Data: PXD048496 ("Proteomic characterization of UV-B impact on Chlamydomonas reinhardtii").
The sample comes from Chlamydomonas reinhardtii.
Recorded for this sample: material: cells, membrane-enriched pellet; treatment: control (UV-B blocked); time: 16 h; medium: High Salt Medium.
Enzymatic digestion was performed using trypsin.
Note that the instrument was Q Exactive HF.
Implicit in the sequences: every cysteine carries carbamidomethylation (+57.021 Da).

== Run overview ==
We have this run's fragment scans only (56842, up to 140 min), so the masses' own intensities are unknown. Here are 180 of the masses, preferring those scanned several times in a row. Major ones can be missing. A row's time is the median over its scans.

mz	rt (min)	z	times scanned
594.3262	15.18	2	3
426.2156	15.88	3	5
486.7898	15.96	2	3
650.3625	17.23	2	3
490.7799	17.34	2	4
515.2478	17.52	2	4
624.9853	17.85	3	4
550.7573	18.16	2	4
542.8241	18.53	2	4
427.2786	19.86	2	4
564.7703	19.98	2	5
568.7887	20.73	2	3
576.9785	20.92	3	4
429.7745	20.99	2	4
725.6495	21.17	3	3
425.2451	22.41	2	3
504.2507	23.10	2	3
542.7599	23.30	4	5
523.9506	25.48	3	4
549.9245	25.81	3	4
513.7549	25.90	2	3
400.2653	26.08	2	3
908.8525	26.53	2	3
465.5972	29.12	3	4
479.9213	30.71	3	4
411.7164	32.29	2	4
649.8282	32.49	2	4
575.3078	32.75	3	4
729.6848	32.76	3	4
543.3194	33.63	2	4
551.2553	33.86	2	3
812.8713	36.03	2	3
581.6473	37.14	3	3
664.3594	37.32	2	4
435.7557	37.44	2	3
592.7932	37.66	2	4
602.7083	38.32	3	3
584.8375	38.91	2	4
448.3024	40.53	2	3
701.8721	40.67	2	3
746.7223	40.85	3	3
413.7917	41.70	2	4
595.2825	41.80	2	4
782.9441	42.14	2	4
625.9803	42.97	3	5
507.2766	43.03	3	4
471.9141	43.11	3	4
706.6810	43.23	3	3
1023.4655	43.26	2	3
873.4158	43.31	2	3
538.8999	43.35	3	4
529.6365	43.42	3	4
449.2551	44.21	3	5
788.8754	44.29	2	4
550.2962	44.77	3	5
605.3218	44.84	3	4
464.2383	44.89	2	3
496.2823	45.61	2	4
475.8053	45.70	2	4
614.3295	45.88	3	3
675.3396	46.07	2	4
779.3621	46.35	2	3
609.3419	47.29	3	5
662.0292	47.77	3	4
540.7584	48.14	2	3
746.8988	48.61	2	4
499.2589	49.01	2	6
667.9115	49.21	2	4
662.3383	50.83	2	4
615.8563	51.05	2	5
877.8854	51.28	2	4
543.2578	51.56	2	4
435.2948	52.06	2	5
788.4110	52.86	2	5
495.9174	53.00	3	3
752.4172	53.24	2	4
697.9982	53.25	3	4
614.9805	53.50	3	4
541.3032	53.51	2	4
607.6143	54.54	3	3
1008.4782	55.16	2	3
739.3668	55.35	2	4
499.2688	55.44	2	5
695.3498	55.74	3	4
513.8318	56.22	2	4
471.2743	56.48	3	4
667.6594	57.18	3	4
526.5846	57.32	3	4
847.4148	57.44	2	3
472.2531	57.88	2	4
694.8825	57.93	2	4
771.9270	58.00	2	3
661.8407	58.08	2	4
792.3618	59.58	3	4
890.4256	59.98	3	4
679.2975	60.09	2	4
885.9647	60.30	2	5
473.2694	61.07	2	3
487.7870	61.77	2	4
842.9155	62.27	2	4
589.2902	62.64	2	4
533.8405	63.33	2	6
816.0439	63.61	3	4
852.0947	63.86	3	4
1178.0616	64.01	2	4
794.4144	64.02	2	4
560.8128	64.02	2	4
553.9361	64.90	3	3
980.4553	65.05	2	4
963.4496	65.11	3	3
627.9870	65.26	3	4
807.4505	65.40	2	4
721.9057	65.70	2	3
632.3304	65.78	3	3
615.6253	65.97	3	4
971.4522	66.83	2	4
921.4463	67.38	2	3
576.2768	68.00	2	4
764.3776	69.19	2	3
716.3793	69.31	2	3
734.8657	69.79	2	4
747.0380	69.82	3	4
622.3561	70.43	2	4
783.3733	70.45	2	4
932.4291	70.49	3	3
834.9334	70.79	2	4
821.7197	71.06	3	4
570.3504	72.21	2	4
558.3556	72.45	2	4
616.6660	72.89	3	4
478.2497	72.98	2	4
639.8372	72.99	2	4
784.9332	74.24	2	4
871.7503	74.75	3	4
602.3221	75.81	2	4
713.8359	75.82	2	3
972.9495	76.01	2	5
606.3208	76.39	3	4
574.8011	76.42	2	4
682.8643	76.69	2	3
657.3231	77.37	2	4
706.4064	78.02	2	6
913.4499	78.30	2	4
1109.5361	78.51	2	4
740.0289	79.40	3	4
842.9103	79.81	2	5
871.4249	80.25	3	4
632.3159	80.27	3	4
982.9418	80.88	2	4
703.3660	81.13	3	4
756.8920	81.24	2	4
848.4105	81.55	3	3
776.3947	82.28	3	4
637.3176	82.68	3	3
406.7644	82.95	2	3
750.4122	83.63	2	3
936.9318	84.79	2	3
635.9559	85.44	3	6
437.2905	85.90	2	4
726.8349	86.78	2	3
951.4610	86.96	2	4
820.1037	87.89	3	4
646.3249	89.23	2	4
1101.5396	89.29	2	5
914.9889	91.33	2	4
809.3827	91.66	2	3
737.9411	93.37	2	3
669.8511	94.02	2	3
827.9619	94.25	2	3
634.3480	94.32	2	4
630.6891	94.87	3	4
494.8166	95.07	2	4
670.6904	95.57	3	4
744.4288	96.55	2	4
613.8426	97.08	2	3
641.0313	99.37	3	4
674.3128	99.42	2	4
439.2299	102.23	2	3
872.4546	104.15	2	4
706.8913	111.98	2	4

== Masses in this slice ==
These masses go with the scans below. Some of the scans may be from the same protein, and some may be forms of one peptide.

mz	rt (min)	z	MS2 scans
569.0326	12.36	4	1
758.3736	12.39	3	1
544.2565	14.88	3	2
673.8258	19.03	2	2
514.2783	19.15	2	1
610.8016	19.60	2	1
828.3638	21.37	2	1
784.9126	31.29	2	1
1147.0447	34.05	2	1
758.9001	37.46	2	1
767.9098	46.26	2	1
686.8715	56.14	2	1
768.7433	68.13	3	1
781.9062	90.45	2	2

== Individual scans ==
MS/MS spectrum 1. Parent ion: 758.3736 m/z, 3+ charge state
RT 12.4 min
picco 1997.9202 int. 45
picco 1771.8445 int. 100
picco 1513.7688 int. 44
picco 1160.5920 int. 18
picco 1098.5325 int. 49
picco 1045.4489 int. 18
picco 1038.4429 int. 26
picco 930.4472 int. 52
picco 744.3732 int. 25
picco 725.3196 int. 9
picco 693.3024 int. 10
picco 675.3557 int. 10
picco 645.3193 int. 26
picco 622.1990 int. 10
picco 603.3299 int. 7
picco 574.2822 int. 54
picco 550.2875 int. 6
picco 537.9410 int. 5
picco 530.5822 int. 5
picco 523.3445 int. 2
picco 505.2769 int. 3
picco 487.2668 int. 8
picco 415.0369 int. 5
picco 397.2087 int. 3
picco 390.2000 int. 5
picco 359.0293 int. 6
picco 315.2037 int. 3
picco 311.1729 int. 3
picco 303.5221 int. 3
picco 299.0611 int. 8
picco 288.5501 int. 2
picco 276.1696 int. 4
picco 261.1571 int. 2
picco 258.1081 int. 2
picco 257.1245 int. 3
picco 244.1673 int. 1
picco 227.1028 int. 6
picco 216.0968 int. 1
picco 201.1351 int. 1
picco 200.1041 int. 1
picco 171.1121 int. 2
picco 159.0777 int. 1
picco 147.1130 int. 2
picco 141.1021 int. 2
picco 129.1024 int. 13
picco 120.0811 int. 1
Peptide call: FKPEPEQEKESQAAAAAAGGEK
Estimated confidence: 0.60
Source protein: Uncharacterized protein (CHLRE_06g291550v5, A0A2K3DQA0), if the peptide is right
Fragment assignments: 147.11 [y1], 390.20 [y4], 1771.84 [y18], 276.17 [b2], 1997.92 [b20], 129.10 [y1-H2O], 200.10 [internal AAG], 257.12 [internal AAGG], 120.08 [immonium F]

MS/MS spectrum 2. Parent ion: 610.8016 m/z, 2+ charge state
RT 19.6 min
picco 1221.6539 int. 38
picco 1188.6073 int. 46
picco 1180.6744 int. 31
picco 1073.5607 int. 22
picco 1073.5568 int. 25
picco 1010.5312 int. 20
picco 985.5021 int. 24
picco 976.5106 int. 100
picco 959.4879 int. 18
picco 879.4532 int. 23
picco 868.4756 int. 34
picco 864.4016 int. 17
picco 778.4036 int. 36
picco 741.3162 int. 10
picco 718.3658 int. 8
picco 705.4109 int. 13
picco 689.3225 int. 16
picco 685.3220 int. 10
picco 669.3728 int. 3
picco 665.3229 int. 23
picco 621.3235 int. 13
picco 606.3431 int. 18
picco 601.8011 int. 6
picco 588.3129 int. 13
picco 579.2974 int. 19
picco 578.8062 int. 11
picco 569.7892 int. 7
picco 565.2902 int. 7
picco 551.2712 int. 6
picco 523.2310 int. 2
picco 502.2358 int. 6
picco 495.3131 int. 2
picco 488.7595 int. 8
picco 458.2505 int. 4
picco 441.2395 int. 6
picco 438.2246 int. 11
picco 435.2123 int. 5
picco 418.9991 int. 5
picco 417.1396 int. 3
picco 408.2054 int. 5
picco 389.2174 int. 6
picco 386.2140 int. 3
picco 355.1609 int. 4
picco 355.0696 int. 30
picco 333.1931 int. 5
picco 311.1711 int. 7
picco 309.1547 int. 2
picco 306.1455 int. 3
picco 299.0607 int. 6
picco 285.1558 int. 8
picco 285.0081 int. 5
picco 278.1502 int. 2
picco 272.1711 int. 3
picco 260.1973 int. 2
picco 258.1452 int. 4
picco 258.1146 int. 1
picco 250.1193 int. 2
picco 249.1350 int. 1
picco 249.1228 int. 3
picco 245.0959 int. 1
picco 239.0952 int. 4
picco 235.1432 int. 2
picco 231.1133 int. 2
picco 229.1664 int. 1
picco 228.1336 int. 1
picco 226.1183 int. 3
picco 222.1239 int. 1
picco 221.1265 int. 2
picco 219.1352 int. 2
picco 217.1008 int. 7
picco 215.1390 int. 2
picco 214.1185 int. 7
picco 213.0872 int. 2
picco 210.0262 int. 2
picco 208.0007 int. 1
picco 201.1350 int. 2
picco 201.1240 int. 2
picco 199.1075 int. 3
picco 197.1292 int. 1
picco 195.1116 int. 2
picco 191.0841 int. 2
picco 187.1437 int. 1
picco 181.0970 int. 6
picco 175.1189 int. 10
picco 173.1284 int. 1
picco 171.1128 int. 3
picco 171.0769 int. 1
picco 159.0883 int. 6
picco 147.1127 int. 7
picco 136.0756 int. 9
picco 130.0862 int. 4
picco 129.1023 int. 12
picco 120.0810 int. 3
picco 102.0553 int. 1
Peptide call: M[Oxidation]PPTIEFNQK
Estimated confidence: 0.99
Source protein: Protein disulfide-isomerase (PDI, O48949)
Fragment assignments: 147.11 [y1], 389.22 [y3], 665.32 [y5], 778.40 [y6], 879.45 [y7], 976.51 [y8], 488.76 [y8²⁺], 1073.56 [y9], 245.10 [b2], 685.32 [b6], 129.10 [y1-H2O], 130.09 [y1-NH3], 258.15 [y2-NH3], 959.49 [y8-NH3], 181.10 [b2-CH4SO], 278.15 [b3-CH4SO], 621.32 [b6-CH4SO], 217.10 [a2], 578.81 [precursor-CH4SO²⁺], 601.80 [precursor-H2O²⁺], 102.06 [immonium E], 120.08 [immonium F]

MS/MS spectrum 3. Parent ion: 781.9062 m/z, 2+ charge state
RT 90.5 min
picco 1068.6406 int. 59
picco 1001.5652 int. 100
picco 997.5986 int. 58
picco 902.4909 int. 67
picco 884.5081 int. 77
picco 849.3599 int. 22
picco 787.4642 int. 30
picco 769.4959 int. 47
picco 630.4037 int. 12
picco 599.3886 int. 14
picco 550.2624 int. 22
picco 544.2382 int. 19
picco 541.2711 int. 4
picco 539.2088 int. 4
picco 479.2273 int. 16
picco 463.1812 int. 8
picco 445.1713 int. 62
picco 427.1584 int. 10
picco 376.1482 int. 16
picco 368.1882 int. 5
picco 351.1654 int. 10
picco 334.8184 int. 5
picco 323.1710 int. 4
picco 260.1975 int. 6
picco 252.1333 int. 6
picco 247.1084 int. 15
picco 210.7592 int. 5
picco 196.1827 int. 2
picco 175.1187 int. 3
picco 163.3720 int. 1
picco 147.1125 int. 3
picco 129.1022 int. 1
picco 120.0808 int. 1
Peptide call: [Formyl]-FAESVVDGTAQAVLK
Estimated confidence: 0.90
Source protein: Protein disulfide-isomerase (PDI, O48949)
Fragment assignments: 147.11 [y1], 260.20 [y2], 787.46 [y8], 902.49 [y9], 1001.57 [y10], 247.11 [b2], 376.15 [b3], 463.18 [b4], 129.10 [y1-H2O], 445.17 [b4-H2O], 544.24 [b5-H2O], 120.08 [immonium F]

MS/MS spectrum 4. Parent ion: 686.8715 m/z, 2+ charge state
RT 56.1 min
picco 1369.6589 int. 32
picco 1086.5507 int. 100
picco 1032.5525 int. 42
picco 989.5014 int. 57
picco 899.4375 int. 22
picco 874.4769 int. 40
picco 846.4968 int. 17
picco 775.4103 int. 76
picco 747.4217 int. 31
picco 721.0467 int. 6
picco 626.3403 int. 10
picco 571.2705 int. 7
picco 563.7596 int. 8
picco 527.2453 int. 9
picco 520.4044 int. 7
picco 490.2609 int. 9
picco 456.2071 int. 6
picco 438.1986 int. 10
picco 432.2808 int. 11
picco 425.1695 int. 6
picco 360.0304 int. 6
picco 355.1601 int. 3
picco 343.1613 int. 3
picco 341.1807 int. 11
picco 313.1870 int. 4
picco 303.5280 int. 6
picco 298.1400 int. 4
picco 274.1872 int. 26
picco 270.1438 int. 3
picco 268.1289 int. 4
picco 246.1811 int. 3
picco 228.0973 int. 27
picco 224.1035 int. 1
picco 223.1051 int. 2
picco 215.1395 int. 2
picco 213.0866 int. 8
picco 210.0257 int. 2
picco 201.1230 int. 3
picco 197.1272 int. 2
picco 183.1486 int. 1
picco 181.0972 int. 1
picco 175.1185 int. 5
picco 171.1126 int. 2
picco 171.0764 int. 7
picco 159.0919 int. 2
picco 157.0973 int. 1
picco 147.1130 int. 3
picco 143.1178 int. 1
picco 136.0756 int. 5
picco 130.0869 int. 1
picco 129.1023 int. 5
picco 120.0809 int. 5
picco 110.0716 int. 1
Peptide call: [Formyl]-AAGLDAVDTVSVVK
Estimated confidence: 0.85
Source protein: Protein disulfide-isomerase (PDI, O48949)
Fragment assignments: 147.11 [y1], 246.18 [y2], 432.28 [y4], 747.42 [y7], 846.50 [y8], 1032.55 [y10], 171.08 [b2], 228.10 [b3], 341.18 [b4], 456.21 [b5], 527.25 [b6], 129.10 [y1-H2O], 130.09 [y1-NH3], 438.20 [b5-H2O], 313.19 [a4]

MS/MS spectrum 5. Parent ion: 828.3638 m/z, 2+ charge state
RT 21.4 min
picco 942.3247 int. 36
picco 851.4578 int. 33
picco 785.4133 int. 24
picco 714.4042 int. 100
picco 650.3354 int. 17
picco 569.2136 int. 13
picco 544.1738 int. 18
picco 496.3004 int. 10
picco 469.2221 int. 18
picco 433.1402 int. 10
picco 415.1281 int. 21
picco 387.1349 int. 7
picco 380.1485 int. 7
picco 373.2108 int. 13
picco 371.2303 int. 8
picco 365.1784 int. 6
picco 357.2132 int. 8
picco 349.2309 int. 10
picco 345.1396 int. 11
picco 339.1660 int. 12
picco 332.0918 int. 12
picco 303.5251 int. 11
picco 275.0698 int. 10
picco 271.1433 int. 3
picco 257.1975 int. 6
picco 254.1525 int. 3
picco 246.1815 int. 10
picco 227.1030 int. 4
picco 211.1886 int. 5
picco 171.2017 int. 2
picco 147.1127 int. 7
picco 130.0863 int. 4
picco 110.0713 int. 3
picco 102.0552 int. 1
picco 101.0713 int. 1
Peptide call: [Formyl]-MDGTENEHPEIEVK
Estimated confidence: 0.90
Source protein: Protein disulfide-isomerase (PDI, O48949)
Fragment assignments: 147.11 [y1], 246.18 [y2], 714.40 [y6], 851.46 [y7], 275.07 [b2], 332.09 [b3], 433.14 [b4], 942.32 [b8], 130.09 [y1-NH3], 357.21 [y3-H2O], 415.13 [b4-H2O], 544.17 [b5-H2O], 227.10 [internal PE], 345.14 [internal TEN], 102.06 [immonium E], 110.07 [immonium H]

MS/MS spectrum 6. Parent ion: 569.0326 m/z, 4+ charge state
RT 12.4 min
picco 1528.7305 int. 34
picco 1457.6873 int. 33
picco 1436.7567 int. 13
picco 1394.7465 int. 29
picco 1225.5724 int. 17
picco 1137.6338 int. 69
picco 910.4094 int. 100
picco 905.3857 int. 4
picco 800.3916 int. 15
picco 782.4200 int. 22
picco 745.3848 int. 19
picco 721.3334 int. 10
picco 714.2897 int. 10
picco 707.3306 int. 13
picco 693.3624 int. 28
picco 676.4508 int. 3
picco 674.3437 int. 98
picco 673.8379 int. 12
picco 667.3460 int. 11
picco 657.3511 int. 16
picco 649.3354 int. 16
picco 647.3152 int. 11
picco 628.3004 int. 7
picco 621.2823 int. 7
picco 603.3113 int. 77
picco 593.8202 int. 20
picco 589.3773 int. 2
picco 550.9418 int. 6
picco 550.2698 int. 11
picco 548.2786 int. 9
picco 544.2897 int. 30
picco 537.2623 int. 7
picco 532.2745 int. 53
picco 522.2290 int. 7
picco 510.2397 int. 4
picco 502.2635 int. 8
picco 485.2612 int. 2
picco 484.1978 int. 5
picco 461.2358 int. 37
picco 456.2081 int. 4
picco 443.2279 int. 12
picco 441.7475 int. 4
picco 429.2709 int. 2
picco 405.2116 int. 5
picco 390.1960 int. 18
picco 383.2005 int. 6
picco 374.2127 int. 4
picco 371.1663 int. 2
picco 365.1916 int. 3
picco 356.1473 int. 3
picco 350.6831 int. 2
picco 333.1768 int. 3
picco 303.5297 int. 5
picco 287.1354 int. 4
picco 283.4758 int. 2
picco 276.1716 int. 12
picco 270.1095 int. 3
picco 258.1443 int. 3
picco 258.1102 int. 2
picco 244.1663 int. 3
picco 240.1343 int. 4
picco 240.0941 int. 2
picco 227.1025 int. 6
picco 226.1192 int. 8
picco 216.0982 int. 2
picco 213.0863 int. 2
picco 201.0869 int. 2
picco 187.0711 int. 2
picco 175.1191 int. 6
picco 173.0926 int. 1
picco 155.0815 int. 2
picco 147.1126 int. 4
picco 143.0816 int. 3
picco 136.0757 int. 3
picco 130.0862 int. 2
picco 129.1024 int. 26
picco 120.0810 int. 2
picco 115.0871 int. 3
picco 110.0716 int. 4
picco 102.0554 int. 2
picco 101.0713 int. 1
Peptide call: FKPEPEQEKESQAAAAAAGGEK
Estimated confidence: 0.99
Source protein: Uncharacterized protein (CHLRE_06g291550v5, A0A2K3DQA0)
Fragment assignments: 147.11 [y1], 333.18 [y3], 390.20 [y4], 461.24 [y5], 532.27 [y6], 603.31 [y7], 674.34 [y8], 745.38 [y9], 276.17 [b2], 502.26 [b4], 1457.69 [b12], 1528.73 [b13], 510.24 [b13³⁺], 800.39 [b14²⁺], 129.10 [y1-H2O], 130.09 [y1-NH3], 258.14 [y2-H2O], 443.23 [y5-H2O], 548.28 [b9-H2O²⁺], 1225.57 [b10-NH3], 115.09 [internal AA-CO], 143.08 [internal AA], 187.07 [internal GE], 216.10 [internal SQ], 227.10 [internal PE], 258.11 [internal EQ], 287.14 [internal SQA], 356.15 [internal EPE], 101.07 [immonium Q], 102.06 [immonium E], 120.08 [immonium F]

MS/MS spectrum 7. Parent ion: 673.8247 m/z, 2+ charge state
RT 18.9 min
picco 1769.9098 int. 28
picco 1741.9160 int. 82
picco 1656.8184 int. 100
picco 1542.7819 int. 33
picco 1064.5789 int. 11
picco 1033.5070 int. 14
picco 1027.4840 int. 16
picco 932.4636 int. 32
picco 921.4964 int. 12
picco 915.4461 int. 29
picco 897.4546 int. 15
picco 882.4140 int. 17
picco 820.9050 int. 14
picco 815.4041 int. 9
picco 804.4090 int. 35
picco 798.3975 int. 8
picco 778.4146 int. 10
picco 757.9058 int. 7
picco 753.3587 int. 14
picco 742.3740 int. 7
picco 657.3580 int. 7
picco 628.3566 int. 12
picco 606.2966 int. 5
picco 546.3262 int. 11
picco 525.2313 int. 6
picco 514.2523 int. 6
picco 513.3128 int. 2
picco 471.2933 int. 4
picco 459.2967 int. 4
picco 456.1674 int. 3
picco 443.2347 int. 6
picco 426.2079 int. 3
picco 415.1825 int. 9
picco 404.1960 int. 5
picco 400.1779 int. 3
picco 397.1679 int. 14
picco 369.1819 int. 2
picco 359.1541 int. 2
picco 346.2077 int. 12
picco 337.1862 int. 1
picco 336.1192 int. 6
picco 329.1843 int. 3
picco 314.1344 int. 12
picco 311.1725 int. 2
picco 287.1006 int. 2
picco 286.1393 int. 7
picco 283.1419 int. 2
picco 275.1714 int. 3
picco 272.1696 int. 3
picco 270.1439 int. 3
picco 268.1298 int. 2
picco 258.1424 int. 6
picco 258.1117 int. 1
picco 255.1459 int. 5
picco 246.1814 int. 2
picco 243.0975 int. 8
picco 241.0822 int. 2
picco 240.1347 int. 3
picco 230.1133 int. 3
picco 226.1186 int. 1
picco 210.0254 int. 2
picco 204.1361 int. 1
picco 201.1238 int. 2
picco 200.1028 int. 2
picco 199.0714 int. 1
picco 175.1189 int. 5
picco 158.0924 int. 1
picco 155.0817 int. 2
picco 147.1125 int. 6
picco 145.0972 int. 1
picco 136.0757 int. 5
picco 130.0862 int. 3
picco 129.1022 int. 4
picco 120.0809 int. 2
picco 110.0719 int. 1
Peptide call: [Formyl]-VDATQEESLAQK
Estimated confidence: 0.90
Source protein: Protein disulfide-isomerase (PDI, O48949)
Fragment assignments: 147.11 [y1], 275.17 [y2], 346.21 [y3], 459.30 [y4], 546.33 [y5], 804.41 [y7], 932.46 [y8], 1033.51 [y9], 243.10 [b2], 314.13 [b3], 415.18 [b4], 129.10 [y1-H2O], 130.09 [y1-NH3], 258.14 [y2-NH3], 329.18 [y3-NH3], 657.36 [y6-H2O], 915.45 [y8-NH3], 397.17 [b4-H2O], 525.23 [b5-H2O], 286.14 [a3], 359.15 [internal TQE]

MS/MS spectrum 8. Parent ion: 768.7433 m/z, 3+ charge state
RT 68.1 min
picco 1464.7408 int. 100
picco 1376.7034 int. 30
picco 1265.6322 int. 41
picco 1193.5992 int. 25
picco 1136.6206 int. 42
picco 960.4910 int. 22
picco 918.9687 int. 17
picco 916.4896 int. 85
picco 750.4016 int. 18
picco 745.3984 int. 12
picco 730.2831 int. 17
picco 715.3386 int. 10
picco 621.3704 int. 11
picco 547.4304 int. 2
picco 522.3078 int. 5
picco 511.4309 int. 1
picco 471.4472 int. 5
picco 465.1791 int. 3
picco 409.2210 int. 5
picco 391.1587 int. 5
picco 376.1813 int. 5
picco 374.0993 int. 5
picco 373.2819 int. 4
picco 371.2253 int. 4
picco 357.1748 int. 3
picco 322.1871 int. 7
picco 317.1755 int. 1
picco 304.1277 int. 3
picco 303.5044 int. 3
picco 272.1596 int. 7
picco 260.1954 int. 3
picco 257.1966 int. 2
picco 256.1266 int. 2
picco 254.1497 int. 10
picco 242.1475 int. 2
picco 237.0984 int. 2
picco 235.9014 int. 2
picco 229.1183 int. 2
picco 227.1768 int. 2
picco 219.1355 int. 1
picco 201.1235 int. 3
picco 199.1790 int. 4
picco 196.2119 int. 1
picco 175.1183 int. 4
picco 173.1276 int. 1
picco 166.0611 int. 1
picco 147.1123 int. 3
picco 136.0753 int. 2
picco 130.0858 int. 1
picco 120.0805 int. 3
Peptide call: ASIVVEQLAQEEEKEVIYAR
Estimated confidence: 0.90
Source protein: Uncharacterized protein (CHLRE_06g291550v5, A0A2K3DQA0)
Fragment assignments: 175.12 [y1], 409.22 [y3], 522.31 [y4], 621.37 [y5], 750.40 [y6], 1265.63 [y10], 1464.74 [y12], 272.16 [b3], 371.23 [b4], 254.15 [b3-H2O], 357.17 [internal VEQ], 136.08 [immonium Y]

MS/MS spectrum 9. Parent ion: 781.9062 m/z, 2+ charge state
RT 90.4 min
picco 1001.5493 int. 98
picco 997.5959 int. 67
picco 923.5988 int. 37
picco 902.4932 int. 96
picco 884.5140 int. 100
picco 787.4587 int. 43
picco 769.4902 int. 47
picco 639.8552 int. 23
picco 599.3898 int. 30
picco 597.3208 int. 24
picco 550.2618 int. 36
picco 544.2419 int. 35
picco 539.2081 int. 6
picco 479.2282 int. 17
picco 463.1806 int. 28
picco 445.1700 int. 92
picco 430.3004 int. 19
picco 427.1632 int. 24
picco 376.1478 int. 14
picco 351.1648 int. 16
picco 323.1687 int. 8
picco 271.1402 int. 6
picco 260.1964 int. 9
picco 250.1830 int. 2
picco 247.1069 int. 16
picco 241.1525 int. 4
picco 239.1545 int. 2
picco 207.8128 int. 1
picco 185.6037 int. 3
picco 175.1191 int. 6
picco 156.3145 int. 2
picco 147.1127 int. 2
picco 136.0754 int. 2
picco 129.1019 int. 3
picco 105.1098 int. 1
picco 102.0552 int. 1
Same precursor as scan 3 and at about the same time. Shared peaks include that scan's b2, b3, b4, y1, y2, y8, y9 and y10.
Peptide call: [Formyl]-FAESVVDGTAQAVLK
Estimated confidence: 0.90
Source protein: Protein disulfide-isomerase (PDI, O48949)
Fragment assignments: 147.11 [y1], 260.20 [y2], 430.30 [y4], 787.46 [y8], 902.49 [y9], 1001.55 [y10], 247.11 [b2], 376.15 [b3], 463.18 [b4], 129.10 [y1-H2O], 445.17 [b4-H2O], 544.24 [b5-H2O], 271.14 [internal AQA], 102.06 [immonium E]

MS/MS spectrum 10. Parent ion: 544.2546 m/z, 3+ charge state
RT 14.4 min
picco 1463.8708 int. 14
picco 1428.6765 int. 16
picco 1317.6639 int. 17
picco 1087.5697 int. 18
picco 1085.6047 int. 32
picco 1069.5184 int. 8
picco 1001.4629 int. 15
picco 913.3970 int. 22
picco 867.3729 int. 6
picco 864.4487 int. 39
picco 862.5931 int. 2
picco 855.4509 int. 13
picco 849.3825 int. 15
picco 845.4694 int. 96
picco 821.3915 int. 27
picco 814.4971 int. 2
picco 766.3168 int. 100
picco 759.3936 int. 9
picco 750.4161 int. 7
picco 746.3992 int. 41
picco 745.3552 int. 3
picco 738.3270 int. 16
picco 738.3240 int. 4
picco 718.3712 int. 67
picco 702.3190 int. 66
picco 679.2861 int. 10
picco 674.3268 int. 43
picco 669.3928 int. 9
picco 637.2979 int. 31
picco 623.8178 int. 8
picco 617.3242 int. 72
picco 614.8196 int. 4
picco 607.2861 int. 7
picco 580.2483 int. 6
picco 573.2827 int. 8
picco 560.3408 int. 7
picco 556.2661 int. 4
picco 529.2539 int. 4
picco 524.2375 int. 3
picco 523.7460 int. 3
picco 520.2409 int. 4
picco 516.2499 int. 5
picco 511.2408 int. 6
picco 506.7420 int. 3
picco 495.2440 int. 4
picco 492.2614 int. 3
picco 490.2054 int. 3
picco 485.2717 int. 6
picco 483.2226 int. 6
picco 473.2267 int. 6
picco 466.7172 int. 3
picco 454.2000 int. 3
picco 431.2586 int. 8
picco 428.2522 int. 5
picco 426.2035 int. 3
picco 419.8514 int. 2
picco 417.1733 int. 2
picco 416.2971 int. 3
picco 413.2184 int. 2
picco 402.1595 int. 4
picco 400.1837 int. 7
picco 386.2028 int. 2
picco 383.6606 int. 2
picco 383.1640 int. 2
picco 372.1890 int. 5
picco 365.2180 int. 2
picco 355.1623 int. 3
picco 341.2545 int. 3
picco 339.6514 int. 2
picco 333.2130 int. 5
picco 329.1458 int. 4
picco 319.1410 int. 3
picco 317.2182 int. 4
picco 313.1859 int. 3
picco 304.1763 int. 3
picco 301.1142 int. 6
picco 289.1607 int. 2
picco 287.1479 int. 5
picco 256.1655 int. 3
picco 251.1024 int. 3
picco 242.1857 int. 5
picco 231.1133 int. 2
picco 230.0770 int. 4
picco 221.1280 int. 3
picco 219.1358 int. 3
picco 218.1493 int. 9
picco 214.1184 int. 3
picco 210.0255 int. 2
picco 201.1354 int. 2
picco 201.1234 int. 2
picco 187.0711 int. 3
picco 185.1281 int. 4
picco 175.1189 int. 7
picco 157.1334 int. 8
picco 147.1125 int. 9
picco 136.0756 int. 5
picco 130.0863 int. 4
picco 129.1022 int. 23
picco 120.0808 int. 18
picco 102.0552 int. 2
Peptide call: FRM[Oxidation]EGEFTADNVAK
Estimated confidence: 0.99
Source protein: Protein disulfide-isomerase (PDI, O48949)
Fragment assignments: 147.11 [y1], 218.15 [y2], 317.22 [y3], 431.26 [y4], 617.32 [y6], 718.37 [y7], 304.18 [b2], 580.25 [b4], 319.14 [b5²⁺], 766.32 [b6], 383.66 [b6²⁺], 129.10 [y1-H2O], 130.09 [y1-NH3], 201.12 [y2-NH3], 287.15 [b2-NH3], 702.32 [b6-CH4SO], 849.38 [b7-CH4SO], 738.32 [a6], 301.11 [internal ADN], 329.15 [internal DNV], 400.18 [internal ADNV], 402.16 [internal TADN], 490.21 [internal RM[Oxidation]EG], 102.06 [immonium E], 120.08 [immonium F]
Likely also present: LKVADNISVK (2+), giving 242.19 [b2], 333.21 [y3], 341.25 [b3], 560.34 [y5], 746.40 [y7], 845.47 [y8]

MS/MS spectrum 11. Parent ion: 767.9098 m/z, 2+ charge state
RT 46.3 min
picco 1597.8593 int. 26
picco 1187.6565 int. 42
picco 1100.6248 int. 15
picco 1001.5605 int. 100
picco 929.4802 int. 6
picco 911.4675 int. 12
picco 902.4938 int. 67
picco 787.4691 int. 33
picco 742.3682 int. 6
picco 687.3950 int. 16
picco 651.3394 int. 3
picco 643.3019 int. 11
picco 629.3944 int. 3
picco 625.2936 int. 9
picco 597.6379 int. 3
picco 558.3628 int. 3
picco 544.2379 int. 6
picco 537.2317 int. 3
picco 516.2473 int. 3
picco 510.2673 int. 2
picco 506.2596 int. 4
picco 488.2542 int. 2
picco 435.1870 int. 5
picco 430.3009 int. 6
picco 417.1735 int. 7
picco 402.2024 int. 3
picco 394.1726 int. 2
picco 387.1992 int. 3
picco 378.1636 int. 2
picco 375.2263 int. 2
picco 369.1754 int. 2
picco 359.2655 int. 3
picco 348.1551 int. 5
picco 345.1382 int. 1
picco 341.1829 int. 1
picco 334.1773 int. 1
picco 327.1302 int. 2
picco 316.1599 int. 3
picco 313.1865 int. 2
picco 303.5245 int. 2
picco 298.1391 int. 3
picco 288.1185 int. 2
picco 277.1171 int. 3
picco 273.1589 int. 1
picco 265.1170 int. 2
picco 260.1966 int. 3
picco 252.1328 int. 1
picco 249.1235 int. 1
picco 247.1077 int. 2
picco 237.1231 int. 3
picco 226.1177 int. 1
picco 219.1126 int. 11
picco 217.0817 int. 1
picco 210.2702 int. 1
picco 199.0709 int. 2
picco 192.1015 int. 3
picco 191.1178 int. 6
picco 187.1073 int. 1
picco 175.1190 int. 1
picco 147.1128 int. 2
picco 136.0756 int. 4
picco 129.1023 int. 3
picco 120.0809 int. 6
Relative to scan 3, the neutral mass is about 27.99 Da lighter. Shared peaks include scan 3's y1, y2, y8, y9 and y10. Moved by the same mass: scan 3's b2 to 219.11, b3 to 348.16, b4 to 435.19.
Peptide call: FAESVVDGTAQAVLK
Estimated confidence: 0.99
Source protein: Protein disulfide-isomerase (PDI, O48949)
Fragment assignments: 147.11 [y1], 260.20 [y2], 359.27 [y3], 430.30 [y4], 558.36 [y5], 629.39 [y6], 787.47 [y8], 902.49 [y9], 1001.56 [y10], 1100.62 [y11], 1187.66 [y12], 219.11 [b2], 348.16 [b3], 435.19 [b4], 129.10 [y1-H2O], 417.17 [b4-H2O], 516.25 [b5-H2O], 191.12 [a2], 187.11 [internal SV], 199.07 [internal ES-H2O], 217.08 [internal ES], 288.12 [internal AES], 345.14 [internal DGTA], 120.08 [immonium F]

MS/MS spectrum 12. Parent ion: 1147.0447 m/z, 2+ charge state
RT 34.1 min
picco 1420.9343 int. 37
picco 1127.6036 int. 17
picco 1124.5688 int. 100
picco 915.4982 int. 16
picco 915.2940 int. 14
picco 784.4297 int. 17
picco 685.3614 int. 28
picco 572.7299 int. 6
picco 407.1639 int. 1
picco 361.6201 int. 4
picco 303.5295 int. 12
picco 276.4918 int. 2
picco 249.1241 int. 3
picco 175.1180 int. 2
Peptide call: TFVESGYANAEPQDVPAVNER
Estimated confidence: 0.90
Source protein: Uncharacterized protein (CHLRE_06g291550v5, A0A2K3DQA0)
Fragment assignments: 175.12 [y1], 685.36 [y6], 784.43 [y7], 1124.57 [y10], 249.12 [b2]

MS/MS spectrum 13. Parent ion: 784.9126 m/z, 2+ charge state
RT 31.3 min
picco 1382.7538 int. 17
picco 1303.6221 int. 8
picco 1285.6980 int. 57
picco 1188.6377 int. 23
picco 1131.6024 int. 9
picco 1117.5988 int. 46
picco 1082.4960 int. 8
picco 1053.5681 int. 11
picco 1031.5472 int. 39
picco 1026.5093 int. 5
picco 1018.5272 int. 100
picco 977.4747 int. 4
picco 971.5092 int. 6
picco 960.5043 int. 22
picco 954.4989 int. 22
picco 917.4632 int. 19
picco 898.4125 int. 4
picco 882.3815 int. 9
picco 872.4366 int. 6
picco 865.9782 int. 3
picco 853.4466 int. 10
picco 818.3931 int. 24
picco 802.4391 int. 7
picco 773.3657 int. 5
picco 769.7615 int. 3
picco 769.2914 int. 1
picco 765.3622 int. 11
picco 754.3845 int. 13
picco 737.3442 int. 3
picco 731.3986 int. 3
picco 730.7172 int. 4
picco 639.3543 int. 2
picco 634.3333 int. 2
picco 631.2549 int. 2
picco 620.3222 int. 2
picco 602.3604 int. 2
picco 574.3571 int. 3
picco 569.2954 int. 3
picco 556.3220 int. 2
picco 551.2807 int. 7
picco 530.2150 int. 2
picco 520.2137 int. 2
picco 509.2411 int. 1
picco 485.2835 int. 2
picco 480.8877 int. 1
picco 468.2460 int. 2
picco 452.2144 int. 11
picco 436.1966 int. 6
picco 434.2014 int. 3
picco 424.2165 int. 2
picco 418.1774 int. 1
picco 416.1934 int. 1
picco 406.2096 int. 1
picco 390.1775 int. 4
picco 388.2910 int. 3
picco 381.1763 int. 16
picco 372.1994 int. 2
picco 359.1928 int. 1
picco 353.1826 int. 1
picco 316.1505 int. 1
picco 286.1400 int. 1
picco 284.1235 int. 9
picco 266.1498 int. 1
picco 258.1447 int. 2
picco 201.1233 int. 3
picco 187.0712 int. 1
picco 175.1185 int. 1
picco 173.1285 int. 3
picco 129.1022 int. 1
Peptide call: [Formyl]-TGPPAVTVEDADKLK
Estimated confidence: 0.85
Source protein: Protein disulfide-isomerase (PDI, O48949)
Fragment assignments: 388.29 [y3], 574.36 [y5], 1018.53 [y9], 1117.60 [y10], 1188.64 [y11], 1285.70 [y12], 1382.75 [y13], 187.07 [b2], 284.12 [b3], 381.18 [b4], 452.21 [b5], 551.28 [b6], 129.10 [y1-H2O], 434.20 [b5-H2O], 353.18 [a4], 424.22 [a5], 173.13 [internal VT-CO], 201.12 [internal VT], 266.15 [internal PPA]

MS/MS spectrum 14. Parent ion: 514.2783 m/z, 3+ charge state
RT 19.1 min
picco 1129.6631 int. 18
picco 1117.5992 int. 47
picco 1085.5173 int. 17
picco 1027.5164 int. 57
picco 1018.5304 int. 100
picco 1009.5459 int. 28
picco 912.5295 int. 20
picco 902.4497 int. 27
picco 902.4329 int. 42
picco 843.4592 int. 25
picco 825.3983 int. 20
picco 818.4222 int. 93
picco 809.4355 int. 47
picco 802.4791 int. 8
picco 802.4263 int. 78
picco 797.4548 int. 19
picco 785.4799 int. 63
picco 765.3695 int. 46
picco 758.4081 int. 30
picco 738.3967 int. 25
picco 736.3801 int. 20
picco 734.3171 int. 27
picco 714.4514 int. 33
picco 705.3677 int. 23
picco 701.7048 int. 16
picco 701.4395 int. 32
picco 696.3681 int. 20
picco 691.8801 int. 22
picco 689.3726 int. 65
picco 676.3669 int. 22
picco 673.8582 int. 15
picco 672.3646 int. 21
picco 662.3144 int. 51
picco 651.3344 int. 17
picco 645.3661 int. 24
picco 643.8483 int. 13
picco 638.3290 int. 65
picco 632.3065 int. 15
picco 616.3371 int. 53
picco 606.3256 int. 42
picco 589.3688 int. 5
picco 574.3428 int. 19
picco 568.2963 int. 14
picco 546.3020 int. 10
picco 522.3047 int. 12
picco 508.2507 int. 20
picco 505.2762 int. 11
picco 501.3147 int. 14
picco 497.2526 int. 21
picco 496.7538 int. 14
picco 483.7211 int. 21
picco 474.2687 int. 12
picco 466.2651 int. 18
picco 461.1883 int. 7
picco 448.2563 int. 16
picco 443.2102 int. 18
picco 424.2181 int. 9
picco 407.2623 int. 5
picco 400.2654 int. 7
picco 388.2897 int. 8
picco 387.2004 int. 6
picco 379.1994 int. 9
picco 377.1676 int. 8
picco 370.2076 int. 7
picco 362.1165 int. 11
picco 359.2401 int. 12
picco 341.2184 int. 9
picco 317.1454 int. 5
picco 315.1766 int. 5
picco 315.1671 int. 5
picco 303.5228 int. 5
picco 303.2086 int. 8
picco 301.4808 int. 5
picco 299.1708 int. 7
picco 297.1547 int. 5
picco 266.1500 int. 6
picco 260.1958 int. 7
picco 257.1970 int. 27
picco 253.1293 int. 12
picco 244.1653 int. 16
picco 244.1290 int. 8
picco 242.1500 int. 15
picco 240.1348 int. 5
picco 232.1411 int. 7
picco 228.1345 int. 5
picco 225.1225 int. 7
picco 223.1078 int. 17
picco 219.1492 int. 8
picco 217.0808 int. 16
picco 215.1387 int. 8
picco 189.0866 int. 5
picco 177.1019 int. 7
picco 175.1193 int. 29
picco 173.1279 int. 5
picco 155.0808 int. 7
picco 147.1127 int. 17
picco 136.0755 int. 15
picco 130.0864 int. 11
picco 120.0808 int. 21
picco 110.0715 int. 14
Relative to scan 13, this peptide measures about 28.00 Da lighter. The peaks in common include that scan's y3, y9 and y10. Moved by the same mass: scan 13's b5 to 424.22.
Peptide call: TGPPAVTVEDADKLK
Estimated confidence: 0.99
Source protein: Protein disulfide-isomerase (PDI, O48949)
Fragment assignments: 147.11 [y1], 260.20 [y2], 388.29 [y3], 689.37 [y6], 818.42 [y7], 1018.53 [y9], 1117.60 [y10], 691.88 [y13²⁺], 424.22 [b5], 130.09 [y1-NH3], 672.36 [y6-NH3], 505.28 [b6-H2O], 606.33 [b7-H2O], 632.31 [b13-H2O²⁺], 228.13 [a3], 266.15 [internal PPA], 315.17 [internal ADK], 466.27 [internal PPAVT]

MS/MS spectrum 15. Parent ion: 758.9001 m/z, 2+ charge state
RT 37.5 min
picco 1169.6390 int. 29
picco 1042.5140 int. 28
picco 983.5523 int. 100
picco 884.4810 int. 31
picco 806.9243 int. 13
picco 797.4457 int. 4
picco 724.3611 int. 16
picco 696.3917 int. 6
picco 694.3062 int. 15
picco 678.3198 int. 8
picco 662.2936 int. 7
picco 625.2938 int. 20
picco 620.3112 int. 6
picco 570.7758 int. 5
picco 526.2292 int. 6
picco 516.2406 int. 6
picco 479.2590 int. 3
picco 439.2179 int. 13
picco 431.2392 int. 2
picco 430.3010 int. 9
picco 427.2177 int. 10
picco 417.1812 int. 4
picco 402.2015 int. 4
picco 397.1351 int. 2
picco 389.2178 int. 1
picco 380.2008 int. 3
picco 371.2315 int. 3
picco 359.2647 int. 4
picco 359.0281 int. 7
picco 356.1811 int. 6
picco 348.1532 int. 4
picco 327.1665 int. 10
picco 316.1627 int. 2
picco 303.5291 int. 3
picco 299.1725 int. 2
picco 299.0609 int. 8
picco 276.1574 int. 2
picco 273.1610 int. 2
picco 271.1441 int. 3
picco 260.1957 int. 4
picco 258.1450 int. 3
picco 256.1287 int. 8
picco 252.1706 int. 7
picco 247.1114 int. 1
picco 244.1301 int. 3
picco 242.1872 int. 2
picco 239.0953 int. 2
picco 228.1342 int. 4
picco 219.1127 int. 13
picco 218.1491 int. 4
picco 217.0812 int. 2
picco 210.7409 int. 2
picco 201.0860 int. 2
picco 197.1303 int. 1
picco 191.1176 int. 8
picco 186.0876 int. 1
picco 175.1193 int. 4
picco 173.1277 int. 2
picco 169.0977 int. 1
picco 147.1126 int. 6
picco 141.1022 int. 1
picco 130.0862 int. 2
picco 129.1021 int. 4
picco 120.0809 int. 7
Against scan 11, the neutral mass is about 18.02 Da lighter. Shared peaks include that scan's b2, b3, y1, y2, y3 and y4. Shifted by that mass: scan 11's y9 to 884.48, y10 to 983.55, y12 to 1169.64.
Peptide call: FAESVVD[Dehydrated]GTAQAVLK
Estimated confidence: 0.70
Other candidates: FAESVVDGT[Dehydrated]AQAVLK (0.15)
Source protein: Protein disulfide-isomerase (PDI, O48949)
Fragment assignments (first sequence): 147.11 [y1], 260.20 [y2], 359.26 [y3], 430.30 [y4], 884.48 [y9], 983.55 [y10], 1169.64 [y12], 219.11 [b2], 348.15 [b3], 129.10 [y1-H2O], 130.09 [y1-NH3], 242.19 [y2-H2O], 417.18 [b4-H2O], 516.24 [b5-H2O], 191.12 [a2], 201.09 [internal AE], 217.08 [internal ES], 299.17 [internal QAV], 120.08 [immonium F]

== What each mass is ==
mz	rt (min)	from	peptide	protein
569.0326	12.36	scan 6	FKPEPEQEKESQAAAAAAGGEK	Uncharacterized protein (A0A2K3DQA0)
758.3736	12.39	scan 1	FKPEPEQEKESQAAAAAAGGEK (uncertain)	Uncharacterized protein (A0A2K3DQA0), if the peptide is right
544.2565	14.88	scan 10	FRM[Oxidation]EGEFTADNVAK	PDI
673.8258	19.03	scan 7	[Formyl]-VDATQEESLAQK	PDI
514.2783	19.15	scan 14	TGPPAVTVEDADKLK	PDI
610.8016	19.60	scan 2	M[Oxidation]PPTIEFNQK	PDI
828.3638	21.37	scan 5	[Formyl]-MDGTENEHPEIEVK	PDI
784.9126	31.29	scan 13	[Formyl]-TGPPAVTVEDADKLK	PDI
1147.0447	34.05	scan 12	TFVESGYANAEPQDVPAVNER	Uncharacterized protein (A0A2K3DQA0)
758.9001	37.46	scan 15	FAESVVD[Dehydrated]GTAQAVLK (site uncertain)	PDI
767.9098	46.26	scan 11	FAESVVDGTAQAVLK	PDI
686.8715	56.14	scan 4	[Formyl]-AAGLDAVDTVSVVK	PDI
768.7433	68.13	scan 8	ASIVVEQLAQEEEKEVIYAR	Uncharacterized protein (A0A2K3DQA0)
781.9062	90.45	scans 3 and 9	[Formyl]-FAESVVDGTAQAVLK	PDI

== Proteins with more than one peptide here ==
- Scans 2, 3, 4, 5, 7, 9, 10, 11, 13, 14 and 15: 7 peptides of Protein disulfide-isomerase (PDI, O48949). These scans cover residues 107-118, 156-170, 218-231, 261-270, 354-382 and 451-464 of its 532 residues.
- Scans 6, 8 and 12: 3 peptides of Uncharacterized protein (CHLRE_06g291550v5, A0A2K3DQA0). These scans cover residues 73-92, 140-160 and 202-223 of its 252 residues. Scan 1 may belong here too.